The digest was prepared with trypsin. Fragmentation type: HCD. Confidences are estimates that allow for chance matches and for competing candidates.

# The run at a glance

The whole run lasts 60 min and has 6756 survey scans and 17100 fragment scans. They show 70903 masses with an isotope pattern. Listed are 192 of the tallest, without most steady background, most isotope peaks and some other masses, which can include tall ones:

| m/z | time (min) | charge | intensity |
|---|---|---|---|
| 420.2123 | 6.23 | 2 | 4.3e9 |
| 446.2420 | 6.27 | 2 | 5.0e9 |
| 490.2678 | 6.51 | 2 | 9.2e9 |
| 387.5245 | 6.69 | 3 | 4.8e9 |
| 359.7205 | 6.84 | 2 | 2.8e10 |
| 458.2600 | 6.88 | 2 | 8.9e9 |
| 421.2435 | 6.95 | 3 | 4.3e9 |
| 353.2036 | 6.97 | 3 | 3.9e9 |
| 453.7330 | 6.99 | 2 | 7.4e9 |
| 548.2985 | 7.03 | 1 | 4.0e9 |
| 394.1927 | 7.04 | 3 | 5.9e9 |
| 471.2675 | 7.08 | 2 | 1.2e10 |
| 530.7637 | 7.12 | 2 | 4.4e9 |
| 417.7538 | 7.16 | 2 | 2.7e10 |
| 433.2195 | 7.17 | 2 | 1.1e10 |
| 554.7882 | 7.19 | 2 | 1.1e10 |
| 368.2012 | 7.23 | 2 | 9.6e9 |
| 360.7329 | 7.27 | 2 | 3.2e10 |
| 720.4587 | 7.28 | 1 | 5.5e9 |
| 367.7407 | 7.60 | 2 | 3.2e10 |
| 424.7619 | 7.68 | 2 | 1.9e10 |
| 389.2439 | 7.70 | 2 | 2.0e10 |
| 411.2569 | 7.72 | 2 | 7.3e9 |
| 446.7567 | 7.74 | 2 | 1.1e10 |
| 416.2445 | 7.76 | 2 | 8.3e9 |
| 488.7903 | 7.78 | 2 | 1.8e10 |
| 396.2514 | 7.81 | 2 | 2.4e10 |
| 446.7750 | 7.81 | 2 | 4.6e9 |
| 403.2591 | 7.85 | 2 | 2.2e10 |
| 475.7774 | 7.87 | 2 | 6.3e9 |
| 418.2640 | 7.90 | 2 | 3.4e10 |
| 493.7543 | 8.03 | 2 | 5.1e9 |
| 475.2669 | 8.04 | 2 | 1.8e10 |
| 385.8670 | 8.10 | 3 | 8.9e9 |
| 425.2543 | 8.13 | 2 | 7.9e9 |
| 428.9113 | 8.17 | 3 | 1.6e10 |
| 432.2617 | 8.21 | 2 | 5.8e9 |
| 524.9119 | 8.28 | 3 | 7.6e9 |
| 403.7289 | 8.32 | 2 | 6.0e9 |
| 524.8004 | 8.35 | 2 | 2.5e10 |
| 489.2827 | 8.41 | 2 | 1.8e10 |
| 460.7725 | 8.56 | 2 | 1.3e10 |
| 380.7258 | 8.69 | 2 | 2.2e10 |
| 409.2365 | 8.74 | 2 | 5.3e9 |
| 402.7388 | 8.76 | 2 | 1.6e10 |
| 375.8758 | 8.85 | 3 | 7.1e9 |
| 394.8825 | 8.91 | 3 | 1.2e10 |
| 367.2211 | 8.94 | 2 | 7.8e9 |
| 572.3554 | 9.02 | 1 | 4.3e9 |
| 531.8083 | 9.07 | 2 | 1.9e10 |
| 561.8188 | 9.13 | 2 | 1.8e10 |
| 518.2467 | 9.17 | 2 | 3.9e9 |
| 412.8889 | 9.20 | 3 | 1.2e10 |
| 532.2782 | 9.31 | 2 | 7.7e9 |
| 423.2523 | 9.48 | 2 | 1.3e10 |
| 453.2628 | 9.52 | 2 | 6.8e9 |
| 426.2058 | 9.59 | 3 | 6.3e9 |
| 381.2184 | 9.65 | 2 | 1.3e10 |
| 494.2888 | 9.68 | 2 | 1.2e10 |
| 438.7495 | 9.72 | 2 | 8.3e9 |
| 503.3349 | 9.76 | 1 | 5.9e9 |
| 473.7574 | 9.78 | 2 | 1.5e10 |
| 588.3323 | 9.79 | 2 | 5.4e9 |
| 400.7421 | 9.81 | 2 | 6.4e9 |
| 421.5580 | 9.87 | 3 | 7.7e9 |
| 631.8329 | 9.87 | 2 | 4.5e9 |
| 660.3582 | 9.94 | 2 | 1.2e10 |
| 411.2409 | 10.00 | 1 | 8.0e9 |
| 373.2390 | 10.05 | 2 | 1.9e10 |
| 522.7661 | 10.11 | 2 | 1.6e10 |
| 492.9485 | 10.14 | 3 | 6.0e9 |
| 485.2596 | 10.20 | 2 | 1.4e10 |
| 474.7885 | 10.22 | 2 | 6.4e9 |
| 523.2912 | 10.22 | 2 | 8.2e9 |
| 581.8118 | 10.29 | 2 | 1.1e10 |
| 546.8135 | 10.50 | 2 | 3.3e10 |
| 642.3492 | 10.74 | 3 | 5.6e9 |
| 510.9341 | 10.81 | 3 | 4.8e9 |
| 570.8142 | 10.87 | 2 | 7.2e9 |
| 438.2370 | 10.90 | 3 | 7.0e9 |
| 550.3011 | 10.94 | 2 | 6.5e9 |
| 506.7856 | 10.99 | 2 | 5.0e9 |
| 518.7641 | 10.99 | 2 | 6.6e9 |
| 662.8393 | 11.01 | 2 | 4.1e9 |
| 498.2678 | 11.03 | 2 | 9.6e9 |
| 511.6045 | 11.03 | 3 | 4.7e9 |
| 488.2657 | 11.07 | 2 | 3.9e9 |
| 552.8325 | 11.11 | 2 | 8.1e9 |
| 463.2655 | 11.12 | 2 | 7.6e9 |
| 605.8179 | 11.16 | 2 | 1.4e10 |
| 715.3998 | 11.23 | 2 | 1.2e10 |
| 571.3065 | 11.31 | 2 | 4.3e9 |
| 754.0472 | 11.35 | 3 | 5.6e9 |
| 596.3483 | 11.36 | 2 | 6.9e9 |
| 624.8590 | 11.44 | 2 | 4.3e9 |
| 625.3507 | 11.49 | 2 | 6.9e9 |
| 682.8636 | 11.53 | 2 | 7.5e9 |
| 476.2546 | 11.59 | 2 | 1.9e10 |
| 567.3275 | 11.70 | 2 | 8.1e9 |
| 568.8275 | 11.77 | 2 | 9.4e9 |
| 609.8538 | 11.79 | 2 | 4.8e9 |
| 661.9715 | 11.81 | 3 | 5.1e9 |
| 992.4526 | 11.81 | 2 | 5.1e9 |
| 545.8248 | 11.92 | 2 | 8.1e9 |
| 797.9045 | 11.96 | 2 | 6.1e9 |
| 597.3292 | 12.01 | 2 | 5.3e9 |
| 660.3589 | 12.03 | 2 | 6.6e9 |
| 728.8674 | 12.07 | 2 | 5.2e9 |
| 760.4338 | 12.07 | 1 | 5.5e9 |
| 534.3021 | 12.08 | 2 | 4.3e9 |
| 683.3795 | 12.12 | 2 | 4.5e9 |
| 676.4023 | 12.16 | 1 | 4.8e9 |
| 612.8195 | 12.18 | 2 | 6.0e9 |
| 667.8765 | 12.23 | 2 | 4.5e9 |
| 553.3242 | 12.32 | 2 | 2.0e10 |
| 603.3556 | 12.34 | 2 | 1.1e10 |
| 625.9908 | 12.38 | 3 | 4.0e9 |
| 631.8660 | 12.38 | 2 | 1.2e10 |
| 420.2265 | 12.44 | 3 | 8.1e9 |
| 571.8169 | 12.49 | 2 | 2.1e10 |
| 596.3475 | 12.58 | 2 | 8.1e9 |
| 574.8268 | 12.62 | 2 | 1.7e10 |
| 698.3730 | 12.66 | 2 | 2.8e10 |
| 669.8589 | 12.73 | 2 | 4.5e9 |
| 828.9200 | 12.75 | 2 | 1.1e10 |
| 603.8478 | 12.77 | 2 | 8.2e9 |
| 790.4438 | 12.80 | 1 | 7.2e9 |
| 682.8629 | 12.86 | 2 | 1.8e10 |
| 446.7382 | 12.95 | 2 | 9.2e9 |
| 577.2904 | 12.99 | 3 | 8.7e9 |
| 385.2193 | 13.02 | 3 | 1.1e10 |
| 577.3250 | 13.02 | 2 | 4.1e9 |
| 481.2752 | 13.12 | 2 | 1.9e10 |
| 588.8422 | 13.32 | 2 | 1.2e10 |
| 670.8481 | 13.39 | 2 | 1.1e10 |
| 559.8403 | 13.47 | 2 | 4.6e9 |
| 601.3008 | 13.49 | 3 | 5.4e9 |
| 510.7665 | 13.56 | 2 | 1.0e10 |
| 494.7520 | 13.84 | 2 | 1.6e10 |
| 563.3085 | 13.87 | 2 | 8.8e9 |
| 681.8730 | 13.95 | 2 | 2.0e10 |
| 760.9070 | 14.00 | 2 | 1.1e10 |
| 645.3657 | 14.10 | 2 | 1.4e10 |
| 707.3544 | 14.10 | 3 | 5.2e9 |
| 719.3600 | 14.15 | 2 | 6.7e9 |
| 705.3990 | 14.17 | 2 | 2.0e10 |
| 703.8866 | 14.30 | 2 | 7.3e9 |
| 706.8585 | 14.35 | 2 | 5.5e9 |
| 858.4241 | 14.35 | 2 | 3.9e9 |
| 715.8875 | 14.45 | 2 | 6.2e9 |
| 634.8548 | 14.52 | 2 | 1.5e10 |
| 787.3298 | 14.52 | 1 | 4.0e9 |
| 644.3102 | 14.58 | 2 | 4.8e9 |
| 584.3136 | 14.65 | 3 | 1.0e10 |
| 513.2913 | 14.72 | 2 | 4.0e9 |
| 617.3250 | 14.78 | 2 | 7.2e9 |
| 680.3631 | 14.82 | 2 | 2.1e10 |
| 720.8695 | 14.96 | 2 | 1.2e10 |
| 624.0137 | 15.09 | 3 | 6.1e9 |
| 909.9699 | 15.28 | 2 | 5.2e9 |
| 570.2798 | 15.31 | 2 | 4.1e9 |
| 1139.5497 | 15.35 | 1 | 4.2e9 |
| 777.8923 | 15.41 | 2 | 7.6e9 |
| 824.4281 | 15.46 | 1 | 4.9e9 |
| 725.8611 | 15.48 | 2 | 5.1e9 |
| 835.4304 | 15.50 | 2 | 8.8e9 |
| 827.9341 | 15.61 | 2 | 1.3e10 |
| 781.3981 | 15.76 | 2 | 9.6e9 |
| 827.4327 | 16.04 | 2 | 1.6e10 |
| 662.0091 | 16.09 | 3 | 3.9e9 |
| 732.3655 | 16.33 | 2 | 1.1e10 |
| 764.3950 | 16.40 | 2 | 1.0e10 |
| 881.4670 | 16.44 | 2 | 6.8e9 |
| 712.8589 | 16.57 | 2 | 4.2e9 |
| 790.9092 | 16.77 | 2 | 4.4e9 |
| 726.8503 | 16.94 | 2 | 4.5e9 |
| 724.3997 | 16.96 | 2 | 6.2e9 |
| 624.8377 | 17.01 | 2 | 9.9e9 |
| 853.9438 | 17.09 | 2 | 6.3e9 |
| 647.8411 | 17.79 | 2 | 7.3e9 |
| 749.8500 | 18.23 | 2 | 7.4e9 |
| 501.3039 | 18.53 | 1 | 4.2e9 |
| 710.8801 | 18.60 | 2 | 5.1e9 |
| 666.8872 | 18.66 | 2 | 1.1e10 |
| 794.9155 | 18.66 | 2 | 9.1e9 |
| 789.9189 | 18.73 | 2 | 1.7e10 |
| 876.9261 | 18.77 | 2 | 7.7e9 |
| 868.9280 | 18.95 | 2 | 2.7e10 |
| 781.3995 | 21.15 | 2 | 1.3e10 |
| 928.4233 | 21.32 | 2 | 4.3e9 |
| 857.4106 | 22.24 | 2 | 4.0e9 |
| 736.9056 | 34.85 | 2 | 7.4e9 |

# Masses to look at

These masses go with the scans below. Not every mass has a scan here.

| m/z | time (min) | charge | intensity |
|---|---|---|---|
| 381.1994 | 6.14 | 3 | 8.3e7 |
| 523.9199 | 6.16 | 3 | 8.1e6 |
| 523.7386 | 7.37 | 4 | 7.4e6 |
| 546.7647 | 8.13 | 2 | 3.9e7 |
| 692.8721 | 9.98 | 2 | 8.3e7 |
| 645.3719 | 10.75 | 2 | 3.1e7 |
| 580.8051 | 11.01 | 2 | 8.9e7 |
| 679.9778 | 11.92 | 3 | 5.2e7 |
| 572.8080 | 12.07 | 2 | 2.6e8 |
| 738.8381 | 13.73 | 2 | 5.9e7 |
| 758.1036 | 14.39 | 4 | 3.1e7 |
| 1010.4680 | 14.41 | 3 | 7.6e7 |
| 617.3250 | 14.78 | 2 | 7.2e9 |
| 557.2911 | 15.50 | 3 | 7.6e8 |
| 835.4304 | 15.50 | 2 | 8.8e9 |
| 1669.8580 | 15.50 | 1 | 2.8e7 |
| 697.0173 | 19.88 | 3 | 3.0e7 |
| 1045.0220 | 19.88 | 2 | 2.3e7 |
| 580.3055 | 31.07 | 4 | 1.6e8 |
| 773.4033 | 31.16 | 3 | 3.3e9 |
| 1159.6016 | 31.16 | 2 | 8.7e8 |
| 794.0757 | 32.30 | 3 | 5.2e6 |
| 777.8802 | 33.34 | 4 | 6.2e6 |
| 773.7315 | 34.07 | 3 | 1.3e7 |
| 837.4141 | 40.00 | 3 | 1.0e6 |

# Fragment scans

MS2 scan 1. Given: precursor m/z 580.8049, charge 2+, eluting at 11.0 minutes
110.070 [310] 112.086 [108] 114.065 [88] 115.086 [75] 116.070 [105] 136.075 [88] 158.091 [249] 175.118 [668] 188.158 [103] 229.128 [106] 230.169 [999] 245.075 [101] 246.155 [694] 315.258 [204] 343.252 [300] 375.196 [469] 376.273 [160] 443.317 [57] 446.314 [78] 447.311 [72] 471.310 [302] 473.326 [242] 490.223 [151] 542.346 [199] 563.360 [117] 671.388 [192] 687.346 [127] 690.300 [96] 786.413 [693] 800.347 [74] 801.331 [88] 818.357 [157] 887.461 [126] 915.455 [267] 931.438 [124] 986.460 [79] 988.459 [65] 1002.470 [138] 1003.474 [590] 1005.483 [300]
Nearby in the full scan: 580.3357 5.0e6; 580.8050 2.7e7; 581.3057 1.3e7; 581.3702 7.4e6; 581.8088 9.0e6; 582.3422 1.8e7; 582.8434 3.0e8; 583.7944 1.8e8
Best hit: [TMT6plex]-LQAEDEAR
Certainty: 0.99
Ion assignments:
175.118 y1
246.155 y2
375.196 y3
490.223 y4
690.300 y6
818.357 y7
343.252 b1
471.310 b2
542.346 b3
671.388 b4
786.413 b5
915.455 b6
158.091 y1-NH3
229.128 y2-NH3
800.347 y7-H2O
801.331 y7-NH3
315.258 a1
443.317 a2
887.461 a6
245.075 internal-ED
112.086 R-NH3 immonium
230.169 intact tag

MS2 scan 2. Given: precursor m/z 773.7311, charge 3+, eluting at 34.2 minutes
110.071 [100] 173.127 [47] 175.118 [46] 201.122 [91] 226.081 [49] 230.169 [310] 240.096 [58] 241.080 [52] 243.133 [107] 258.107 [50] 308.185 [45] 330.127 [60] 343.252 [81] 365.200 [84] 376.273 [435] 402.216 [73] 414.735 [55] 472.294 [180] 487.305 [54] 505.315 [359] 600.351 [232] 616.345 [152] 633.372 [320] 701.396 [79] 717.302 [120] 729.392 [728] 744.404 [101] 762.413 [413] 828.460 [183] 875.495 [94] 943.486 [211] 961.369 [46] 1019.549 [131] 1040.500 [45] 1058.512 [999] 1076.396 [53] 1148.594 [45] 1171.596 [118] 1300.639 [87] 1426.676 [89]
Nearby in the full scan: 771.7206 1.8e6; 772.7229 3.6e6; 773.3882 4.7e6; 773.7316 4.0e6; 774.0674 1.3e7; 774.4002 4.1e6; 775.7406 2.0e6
Best hit: [TMT6plex]-LEQQ[Deamidated]VDDLEGSLEQEK[TMT6plex]
Certainty: 0.98
Ion assignments:
376.273 y1
505.315 y2
633.372 y3
762.413 y4
875.495 y5
1019.549 y7
1148.594 y8
343.252 b1
472.294 b2
600.351 b3
729.392 b4
828.460 b5
943.486 b6
1058.512 b7
1171.596 b8
1300.639 b9
487.305 y2-H2O
616.345 y3-NH3
308.185 y3-H2O²⁺
744.404 y4-H2O
1040.500 b7-H2O
1426.676 b11-H2O
701.396 a4
173.127 internal-SL-CO
201.122 internal-SL
240.096 internal-EQ-H2O
243.133 internal-LE
258.107 internal-EQ
330.127 internal-VDD
230.169 intact tag

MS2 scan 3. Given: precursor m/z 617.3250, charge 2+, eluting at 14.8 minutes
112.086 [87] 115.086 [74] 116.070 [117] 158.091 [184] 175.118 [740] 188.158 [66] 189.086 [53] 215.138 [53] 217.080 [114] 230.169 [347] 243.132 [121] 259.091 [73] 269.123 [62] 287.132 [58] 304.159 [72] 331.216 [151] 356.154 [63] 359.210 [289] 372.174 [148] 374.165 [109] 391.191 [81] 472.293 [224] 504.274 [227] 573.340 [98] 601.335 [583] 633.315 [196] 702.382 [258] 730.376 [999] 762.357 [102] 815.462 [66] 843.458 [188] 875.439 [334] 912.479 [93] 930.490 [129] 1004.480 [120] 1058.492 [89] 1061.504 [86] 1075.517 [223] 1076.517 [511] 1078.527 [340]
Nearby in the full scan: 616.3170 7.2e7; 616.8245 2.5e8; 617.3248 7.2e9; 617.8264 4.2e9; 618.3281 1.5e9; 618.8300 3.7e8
Best hit: [TMT6plex]-ELEELSER
Certainty: 0.50
Close rivals: [TMT6plex]-ELEEISER [0.50]
The sequence fits with Ile and with Leu.
Ion assignments under the best match:
175.118 y1
304.159 y2
391.191 y3
504.274 y4
633.315 y5
762.357 y6
875.439 y7
359.210 b1
472.293 b2
601.335 b3
730.376 b4
843.458 b5
930.490 b6
158.091 y1-NH3
287.132 y2-NH3
374.165 y3-NH3
912.479 b6-H2O
331.216 a1
573.340 a3
702.382 a4
815.462 a5
189.086 internal-SE-CO
215.138 internal-LE-CO
217.080 internal-SE
243.132 internal-LE
259.091 internal-EE
372.174 internal-LEE
112.086 R-NH3 immonium
230.169 intact tag

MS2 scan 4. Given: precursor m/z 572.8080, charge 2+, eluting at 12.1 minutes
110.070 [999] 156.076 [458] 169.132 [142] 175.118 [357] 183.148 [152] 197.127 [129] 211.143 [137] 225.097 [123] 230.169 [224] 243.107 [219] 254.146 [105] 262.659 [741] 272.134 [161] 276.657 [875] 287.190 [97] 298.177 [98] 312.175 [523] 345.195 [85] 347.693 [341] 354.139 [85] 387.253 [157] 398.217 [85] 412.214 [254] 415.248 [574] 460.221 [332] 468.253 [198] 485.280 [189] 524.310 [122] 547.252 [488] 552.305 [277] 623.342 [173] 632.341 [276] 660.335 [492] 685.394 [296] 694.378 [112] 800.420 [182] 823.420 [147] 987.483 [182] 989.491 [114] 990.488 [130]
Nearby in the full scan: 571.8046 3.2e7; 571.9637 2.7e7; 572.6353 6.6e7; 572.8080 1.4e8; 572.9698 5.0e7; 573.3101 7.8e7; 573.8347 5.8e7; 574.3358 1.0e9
Best hit: [TMT6plex]-DDSIPVNR
Certainty: 0.99
Ion assignments:
175.118 y1
485.280 y4
685.394 y6
800.420 y7
345.195 b1
460.221 b2
547.252 b3
660.335 b4
272.134 y2-NH3
468.253 y4-NH3
632.341 a4
230.169 intact tag

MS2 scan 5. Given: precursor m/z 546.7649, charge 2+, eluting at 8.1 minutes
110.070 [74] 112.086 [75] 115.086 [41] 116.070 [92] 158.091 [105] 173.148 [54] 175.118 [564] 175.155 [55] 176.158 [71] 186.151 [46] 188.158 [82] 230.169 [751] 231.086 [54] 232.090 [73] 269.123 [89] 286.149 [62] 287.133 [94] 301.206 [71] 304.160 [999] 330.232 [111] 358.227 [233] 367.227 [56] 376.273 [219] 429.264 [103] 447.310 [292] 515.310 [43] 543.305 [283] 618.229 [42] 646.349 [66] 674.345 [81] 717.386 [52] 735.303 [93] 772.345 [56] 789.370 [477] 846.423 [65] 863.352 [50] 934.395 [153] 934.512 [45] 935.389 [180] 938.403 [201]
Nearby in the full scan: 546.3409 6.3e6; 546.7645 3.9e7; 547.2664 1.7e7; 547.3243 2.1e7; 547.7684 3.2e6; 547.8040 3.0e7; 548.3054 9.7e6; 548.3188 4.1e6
Best hit: [TMT6plex]-QANMDER
Certainty: 0.99
Ion assignments:
175.118 y1
304.160 y2
735.303 y6
358.227 b1
429.264 b2
543.305 b3
674.345 b4
789.370 b5
158.091 y1-NH3
286.149 y2-H2O
287.133 y2-NH3
772.345 b5-NH3
330.232 a1
515.310 a3
646.349 a4
112.086 R-NH3 immonium
230.169 intact tag

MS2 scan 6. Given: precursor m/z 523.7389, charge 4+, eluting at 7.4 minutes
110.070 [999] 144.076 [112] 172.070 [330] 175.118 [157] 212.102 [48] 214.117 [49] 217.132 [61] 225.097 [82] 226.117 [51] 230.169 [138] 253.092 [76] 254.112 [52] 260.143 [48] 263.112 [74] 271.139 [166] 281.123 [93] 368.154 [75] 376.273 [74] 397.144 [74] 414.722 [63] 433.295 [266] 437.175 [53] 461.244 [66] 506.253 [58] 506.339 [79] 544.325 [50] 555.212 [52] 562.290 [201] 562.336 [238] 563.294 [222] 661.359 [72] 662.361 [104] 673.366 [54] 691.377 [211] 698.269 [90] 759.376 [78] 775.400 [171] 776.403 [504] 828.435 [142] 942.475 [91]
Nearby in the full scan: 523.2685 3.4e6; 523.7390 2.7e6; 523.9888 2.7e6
Best hit: [Acetyl]-THSSQDAGSHDVHEEGK[TMT6plex]
Certainty: 0.99
Ion assignments:
376.273 y1
433.295 y2
562.336 y3
691.377 y4
828.435 y5
414.722 y5²⁺
281.123 b2
368.154 b3
698.269 b6
544.325 y3-H2O
673.366 y4-H2O
263.112 b2-H2O
437.175 b4-H2O
225.097 internal-HS
253.092 internal-HD
397.144 internal-GSHD
110.070 H immonium
230.169 intact tag

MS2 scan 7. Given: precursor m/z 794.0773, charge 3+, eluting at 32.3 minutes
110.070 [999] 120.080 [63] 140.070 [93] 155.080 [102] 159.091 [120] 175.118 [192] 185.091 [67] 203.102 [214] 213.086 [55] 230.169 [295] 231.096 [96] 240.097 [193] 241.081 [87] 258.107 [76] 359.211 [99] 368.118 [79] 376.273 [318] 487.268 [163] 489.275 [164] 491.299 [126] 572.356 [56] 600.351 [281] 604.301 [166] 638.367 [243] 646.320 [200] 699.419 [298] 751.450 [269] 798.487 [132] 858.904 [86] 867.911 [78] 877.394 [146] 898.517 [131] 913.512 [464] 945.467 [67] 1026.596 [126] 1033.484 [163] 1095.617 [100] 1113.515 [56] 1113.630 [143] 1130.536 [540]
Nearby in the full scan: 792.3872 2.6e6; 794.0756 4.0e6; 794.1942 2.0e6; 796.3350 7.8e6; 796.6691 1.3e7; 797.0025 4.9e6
Best hit: [TMT6plex]-EQIVVDLSHPGVSADDQVSR
Certainty: 0.99
Ion assignments:
175.118 y1
489.275 y4
604.301 y5
877.394 y8
1033.484 y10
1130.536 y11
359.211 b1
487.268 b2
600.351 b3
699.419 b4
798.487 b5
913.512 b6
1026.596 b7
1113.630 b8
1113.515 y11-NH3
1095.617 b8-H2O
572.356 a3
155.080 internal-PG
110.070 H immonium
230.169 intact tag

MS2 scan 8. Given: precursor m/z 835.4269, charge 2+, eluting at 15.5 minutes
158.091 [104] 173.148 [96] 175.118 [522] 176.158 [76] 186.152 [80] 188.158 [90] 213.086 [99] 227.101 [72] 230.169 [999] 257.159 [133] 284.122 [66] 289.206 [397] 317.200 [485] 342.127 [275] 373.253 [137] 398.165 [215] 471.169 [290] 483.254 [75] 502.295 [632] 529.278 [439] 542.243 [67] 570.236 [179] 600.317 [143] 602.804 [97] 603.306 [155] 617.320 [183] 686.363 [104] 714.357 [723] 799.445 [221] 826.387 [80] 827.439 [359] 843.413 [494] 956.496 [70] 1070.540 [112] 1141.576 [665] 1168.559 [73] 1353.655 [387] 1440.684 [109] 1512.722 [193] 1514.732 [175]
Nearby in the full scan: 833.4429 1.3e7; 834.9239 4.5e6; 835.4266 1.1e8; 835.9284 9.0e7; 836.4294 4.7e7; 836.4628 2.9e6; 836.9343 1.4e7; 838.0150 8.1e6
Best hit: [TMT6plex]-SPDANIPEDEVVR
Certainty: 0.99
Ion assignments:
175.118 y1
373.253 y3
502.295 y4
617.320 y5
843.413 y7
956.496 y8
1070.540 y9
1141.576 y10
1353.655 y12
317.200 b1
529.278 b3
600.317 b4
714.357 b5
827.439 b6
1168.559 b9
158.091 y1-NH3
257.159 y2-NH3
826.387 y7-NH3
289.206 a1
686.363 a5
799.445 a6
213.086 internal-PD
227.101 internal-PE
284.122 internal-PDA
342.127 internal-PED
398.165 internal-PDAN
471.169 internal-PEDE
570.236 internal-PEDEV
230.169 intact tag

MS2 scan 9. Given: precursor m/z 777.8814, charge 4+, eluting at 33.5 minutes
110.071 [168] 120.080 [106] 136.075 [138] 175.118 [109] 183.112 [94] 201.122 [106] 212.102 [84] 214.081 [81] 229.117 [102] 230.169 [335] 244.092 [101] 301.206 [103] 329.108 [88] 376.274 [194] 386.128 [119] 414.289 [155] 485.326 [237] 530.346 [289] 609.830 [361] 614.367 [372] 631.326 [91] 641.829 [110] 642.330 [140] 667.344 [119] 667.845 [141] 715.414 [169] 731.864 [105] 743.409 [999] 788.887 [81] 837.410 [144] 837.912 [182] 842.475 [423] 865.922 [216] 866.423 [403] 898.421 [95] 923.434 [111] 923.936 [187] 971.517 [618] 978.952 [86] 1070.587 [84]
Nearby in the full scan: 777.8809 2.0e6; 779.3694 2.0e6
Best hit: [TMT6plex]-ALAEEVEVQDGPNEDGNMFM[Oxidation]RPGK[TMT6plex] isolated at M+1
Certainty: 0.50
Close rivals: [TMT6plex]-ALAEEVEVQDGPNEDGNM[Oxidation]FMRPGK[TMT6plex] isolated at M+1 [0.35]
The fragments leave the site open.
Ion assignments under the best match:
376.274 y1
530.346 y3
641.829 y9²⁺
301.206 b1
414.289 b2
485.326 b3
614.367 b4
743.409 b5
842.475 b6
971.517 b7
1070.587 b8
609.830 y9-CH4SO²⁺
715.414 a5
201.122 internal-EV-CO
212.102 internal-PN
229.117 internal-EV
244.092 internal-QD
120.080 F immonium
230.169 intact tag
642.330 y9²⁺ isotope

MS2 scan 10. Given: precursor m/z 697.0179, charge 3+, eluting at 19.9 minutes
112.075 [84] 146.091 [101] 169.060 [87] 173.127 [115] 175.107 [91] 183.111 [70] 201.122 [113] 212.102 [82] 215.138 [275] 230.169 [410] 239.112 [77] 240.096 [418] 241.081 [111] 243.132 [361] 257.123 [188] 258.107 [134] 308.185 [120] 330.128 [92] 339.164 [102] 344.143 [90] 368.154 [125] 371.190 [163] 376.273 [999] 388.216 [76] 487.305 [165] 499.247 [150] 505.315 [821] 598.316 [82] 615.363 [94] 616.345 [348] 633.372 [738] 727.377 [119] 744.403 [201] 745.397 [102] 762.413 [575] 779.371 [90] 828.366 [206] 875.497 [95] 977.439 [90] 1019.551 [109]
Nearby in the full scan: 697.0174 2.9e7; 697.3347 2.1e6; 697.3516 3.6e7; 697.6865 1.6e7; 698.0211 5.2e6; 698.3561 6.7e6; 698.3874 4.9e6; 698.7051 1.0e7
Compared with scan 2, this peptide measures about 230.14 Da lighter. The peaks in common include scan 2's y1, y2, y3, y4, y5 and y7. Moved by the same mass: that scan's b4 to 499.247, b5 to 598.316, b7 to 828.366.
Best hit: LEQQVDDLEGSLEQEK[TMT6plex]
Certainty: 0.99
Ion assignments:
376.273 y1
505.315 y2
633.372 y3
762.413 y4
875.497 y5
1019.551 y7
243.132 b2
371.190 b3
499.247 b4
598.316 b5
828.366 b7
487.305 y2-H2O
615.363 y3-H2O
616.345 y3-NH3
308.185 y3-H2O²⁺
744.403 y4-H2O
215.138 a2
173.127 internal-SL-CO
183.111 internal-SL-H2O
201.122 internal-SL
240.096 internal-EQ-H2O
257.123 internal-QQ
258.107 internal-EQ
330.128 internal-VDD
344.143 internal-DDL
230.169 intact tag

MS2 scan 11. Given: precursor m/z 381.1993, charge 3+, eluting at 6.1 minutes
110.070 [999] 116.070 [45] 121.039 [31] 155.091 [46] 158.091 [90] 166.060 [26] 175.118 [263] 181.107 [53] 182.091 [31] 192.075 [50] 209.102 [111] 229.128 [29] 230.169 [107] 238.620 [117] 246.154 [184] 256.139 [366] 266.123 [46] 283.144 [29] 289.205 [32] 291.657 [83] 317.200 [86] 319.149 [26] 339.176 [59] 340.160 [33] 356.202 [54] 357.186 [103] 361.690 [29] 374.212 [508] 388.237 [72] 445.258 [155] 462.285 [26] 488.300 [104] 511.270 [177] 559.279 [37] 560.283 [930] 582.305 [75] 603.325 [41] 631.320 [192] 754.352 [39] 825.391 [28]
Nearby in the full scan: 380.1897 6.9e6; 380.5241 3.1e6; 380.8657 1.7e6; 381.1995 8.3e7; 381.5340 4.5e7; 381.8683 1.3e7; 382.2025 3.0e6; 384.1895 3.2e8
Best hit: [TMT6plex]-ASHGNEAAR
Certainty: 0.80
Close rivals: [TMT6plex]-ASGHNEAAR [0.15]
These differ by one swap of neighbours.
Ion assignments under the best match:
175.118 y1
246.154 y2
754.352 y7
388.237 b2
825.391 b6
158.091 y1-NH3
229.128 y2-NH3
110.070 H immonium
230.169 intact tag

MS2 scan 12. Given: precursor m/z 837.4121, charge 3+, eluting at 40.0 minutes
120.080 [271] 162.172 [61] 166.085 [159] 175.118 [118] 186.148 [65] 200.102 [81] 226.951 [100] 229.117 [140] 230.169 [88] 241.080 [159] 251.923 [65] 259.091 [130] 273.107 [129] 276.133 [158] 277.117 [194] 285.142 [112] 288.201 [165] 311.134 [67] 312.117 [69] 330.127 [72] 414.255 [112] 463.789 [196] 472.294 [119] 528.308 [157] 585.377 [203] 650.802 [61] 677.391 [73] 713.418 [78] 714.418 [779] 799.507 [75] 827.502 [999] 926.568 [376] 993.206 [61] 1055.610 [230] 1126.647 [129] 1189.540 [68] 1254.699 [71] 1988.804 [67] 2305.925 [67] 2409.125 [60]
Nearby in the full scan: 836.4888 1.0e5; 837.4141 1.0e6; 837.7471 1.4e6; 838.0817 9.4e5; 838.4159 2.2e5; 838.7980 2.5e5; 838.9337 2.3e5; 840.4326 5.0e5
Best hit: [TMT6plex]-IELELVEAQVEEAFEEEQF
Certainty: 0.99
Ion assignments:
166.085 y1
472.294 b2
585.377 b3
714.418 b4
827.502 b5
926.568 b6
1055.610 b7
1126.647 b8
1254.699 b9
276.133 y2-H2O
277.117 y2-NH3
799.507 a5
200.102 internal-AQ
229.117 internal-VE
241.080 internal-EE-H2O
259.091 internal-EE
312.117 internal-EEA-H2O
330.127 internal-EEA
120.080 F immonium
230.169 intact tag

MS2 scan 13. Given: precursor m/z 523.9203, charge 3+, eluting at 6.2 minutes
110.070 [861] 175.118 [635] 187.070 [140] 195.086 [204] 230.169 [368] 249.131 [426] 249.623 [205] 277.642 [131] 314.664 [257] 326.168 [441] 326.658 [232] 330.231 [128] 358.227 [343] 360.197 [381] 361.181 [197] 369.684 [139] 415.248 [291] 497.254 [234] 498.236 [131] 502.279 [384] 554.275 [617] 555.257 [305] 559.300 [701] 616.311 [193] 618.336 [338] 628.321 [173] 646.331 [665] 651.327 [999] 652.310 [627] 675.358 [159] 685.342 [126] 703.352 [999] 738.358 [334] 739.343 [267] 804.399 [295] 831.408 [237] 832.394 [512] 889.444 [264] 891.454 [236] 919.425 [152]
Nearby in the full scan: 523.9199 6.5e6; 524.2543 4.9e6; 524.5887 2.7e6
Best hit: [TMT6plex]-QGSGSGQ[Deamidated]SPGHGQR
Certainty: 0.98
Ion assignments:
175.118 y1
360.197 y3
497.254 y4
249.131 y4²⁺
554.275 y5
277.642 y5²⁺
651.327 y6
326.168 y6²⁺
738.358 y7
369.684 y7²⁺
358.227 b1
415.248 b2
502.279 b3
559.300 b4
646.331 b5
703.352 b6
832.394 b7
919.425 b8
628.321 b5-H2O
685.342 b6-H2O
330.231 a1
618.336 a5
675.358 a6
804.399 a7
187.070 internal-GQ[Deamidated]
195.086 internal-GH
110.070 H immonium
230.169 intact tag

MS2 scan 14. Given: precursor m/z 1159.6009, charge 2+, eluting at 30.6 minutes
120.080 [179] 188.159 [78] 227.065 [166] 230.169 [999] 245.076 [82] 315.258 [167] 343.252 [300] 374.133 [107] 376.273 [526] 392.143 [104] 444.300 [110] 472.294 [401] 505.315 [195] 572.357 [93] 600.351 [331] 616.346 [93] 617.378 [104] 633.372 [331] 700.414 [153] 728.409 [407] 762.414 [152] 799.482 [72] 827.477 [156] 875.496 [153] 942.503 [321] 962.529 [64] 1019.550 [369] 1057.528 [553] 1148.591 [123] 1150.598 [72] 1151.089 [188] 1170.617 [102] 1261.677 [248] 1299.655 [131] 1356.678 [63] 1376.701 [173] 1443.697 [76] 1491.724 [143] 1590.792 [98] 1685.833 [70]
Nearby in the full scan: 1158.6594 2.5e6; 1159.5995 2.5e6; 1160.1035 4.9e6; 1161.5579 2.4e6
Compared with scan 10, the neutral mass is about 229.16 Da heavier. The peaks in common include that scan's y1, y2, y3, y4, y5 and y7. Moved by the same mass: that scan's b2 to 472.294, b3 to 600.351, b4 to 728.409, b5 to 827.477, b7 to 1057.528.
Best hit: [TMT6plex]-LEQQVDDLEGSLEQEK[TMT6plex]
Certainty: 0.99
Ion assignments:
376.273 y1
505.315 y2
633.372 y3
762.414 y4
875.496 y5
962.529 y6
1019.550 y7
1148.591 y8
1261.677 y9
1376.701 y10
1491.724 y11
1590.792 y12
343.252 b1
472.294 b2
600.351 b3
728.409 b4
827.477 b5
942.503 b6
1057.528 b7
1170.617 b8
1299.655 b9
1356.678 b10
1443.697 b11
1685.833 b13
616.346 y3-NH3
315.258 a1
444.300 a2
572.357 a3
700.414 a4
799.482 a5
1150.598 parent-H2O²⁺
1151.089 parent-NH3²⁺
230.169 intact tag

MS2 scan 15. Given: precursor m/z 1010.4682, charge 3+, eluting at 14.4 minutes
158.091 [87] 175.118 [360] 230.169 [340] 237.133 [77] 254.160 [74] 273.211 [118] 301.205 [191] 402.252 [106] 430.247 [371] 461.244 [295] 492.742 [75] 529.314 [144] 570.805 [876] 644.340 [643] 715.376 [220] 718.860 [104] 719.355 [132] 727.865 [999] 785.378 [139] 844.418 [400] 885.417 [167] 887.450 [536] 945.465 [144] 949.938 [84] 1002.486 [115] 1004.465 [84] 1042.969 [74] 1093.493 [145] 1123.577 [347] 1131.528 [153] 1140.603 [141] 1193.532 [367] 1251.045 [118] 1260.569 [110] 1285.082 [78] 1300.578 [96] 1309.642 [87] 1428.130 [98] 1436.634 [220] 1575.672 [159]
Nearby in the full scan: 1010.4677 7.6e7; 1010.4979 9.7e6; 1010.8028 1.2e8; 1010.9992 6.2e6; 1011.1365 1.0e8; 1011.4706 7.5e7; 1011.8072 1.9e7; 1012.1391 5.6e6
Best hit: [TMT6plex]-AEVDAETGEEAEDQGEPRPSLEAGSAR
Certainty: 0.99
Ion assignments:
175.118 y1
461.244 y5
887.450 y9
1140.603 y11
570.805 y11²⁺
727.865 y14²⁺
785.378 y15²⁺
885.417 y17²⁺
949.938 y18²⁺
1042.969 y20²⁺
1093.493 y21²⁺
1193.532 y23²⁺
1251.045 y24²⁺
1300.578 y25²⁺
301.205 b1
430.247 b2
529.314 b3
644.340 b4
715.376 b5
844.418 b6
945.465 b7
1002.486 b8
1131.528 b9
1260.569 b10
1575.672 b13
1285.082 b22²⁺
158.091 y1-NH3
1123.577 y11-NH3
1309.642 y13-NH3
718.860 y14-H2O²⁺
719.355 y14-NH3²⁺
273.211 a1
402.252 a2
1004.465 parent-H2O³⁺
254.160 internal-PR
230.169 intact tag

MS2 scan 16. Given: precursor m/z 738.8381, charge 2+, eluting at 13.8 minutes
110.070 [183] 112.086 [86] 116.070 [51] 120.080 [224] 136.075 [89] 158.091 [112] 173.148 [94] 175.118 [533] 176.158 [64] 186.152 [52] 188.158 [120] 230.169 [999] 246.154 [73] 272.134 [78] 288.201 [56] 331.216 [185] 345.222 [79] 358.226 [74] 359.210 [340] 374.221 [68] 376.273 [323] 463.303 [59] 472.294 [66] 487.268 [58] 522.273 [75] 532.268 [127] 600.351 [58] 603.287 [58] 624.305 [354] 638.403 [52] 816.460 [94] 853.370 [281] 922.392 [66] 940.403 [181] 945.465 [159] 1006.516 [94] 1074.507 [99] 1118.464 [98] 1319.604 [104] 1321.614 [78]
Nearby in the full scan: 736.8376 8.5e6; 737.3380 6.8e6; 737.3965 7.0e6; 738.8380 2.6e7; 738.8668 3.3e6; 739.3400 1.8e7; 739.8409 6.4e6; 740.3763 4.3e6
Best hit: [TMT6plex]-EYTDDSFTNR
Certainty: 0.99
Ion assignments:
175.118 y1
624.305 y5
1118.464 y9
359.210 b1
522.273 b2
853.370 b5
940.403 b6
158.091 y1-NH3
272.134 y2-NH3
922.392 b6-H2O
331.216 a1
112.086 R-NH3 immonium
120.080 F immonium
136.075 Y immonium
230.169 intact tag

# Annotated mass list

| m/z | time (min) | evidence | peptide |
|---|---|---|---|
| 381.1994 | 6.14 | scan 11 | [TMT6plex]-ASHGNEAAR (uncertain) |
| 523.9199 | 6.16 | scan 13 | [TMT6plex]-QGSGSGQ[Deamidated]SPGHGQR |
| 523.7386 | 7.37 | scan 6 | [Acetyl]-THSSQDAGSHDVHEEGK[TMT6plex] |
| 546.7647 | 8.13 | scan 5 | [TMT6plex]-QANMDER |
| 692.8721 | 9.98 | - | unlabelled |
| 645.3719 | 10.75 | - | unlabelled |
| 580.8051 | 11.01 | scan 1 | [TMT6plex]-LQAEDEAR |
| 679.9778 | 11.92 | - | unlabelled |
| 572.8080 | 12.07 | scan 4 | [TMT6plex]-DDSIPVNR |
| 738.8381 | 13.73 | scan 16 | [TMT6plex]-EYTDDSFTNR |
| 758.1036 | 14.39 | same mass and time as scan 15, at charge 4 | [TMT6plex]-AEVDAETGEEAEDQGEPRPSLEAGSAR |
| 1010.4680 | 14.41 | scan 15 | [TMT6plex]-AEVDAETGEEAEDQGEPRPSLEAGSAR |
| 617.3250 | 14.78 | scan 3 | [TMT6plex]-ELEELSER (I or L uncertain) |
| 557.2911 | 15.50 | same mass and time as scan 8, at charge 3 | [TMT6plex]-SPDANIPEDEVVR |
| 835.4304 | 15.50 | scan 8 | [TMT6plex]-SPDANIPEDEVVR |
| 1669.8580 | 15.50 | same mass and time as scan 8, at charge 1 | [TMT6plex]-SPDANIPEDEVVR |
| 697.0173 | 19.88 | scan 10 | LEQQVDDLEGSLEQEK[TMT6plex] |
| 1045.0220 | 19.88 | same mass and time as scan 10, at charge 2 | LEQQVDDLEGSLEQEK[TMT6plex] |
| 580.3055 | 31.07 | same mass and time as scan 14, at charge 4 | [TMT6plex]-LEQQVDDLEGSLEQEK[TMT6plex] |
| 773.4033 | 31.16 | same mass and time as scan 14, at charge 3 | [TMT6plex]-LEQQVDDLEGSLEQEK[TMT6plex] |
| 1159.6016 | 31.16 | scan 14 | [TMT6plex]-LEQQVDDLEGSLEQEK[TMT6plex] |
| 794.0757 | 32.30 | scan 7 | [TMT6plex]-EQIVVDLSHPGVSADDQVSR |
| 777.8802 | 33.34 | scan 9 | [TMT6plex]-ALAEEVEVQDGPNEDGNMFM[Oxidation]RPGK[TMT6plex] isolated at M+1 (site uncertain) |
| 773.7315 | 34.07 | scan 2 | [TMT6plex]-LEQQ[Deamidated]VDDLEGSLEQEK[TMT6plex] |
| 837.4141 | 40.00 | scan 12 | [TMT6plex]-IELELVEAQVEEAFEEEQF |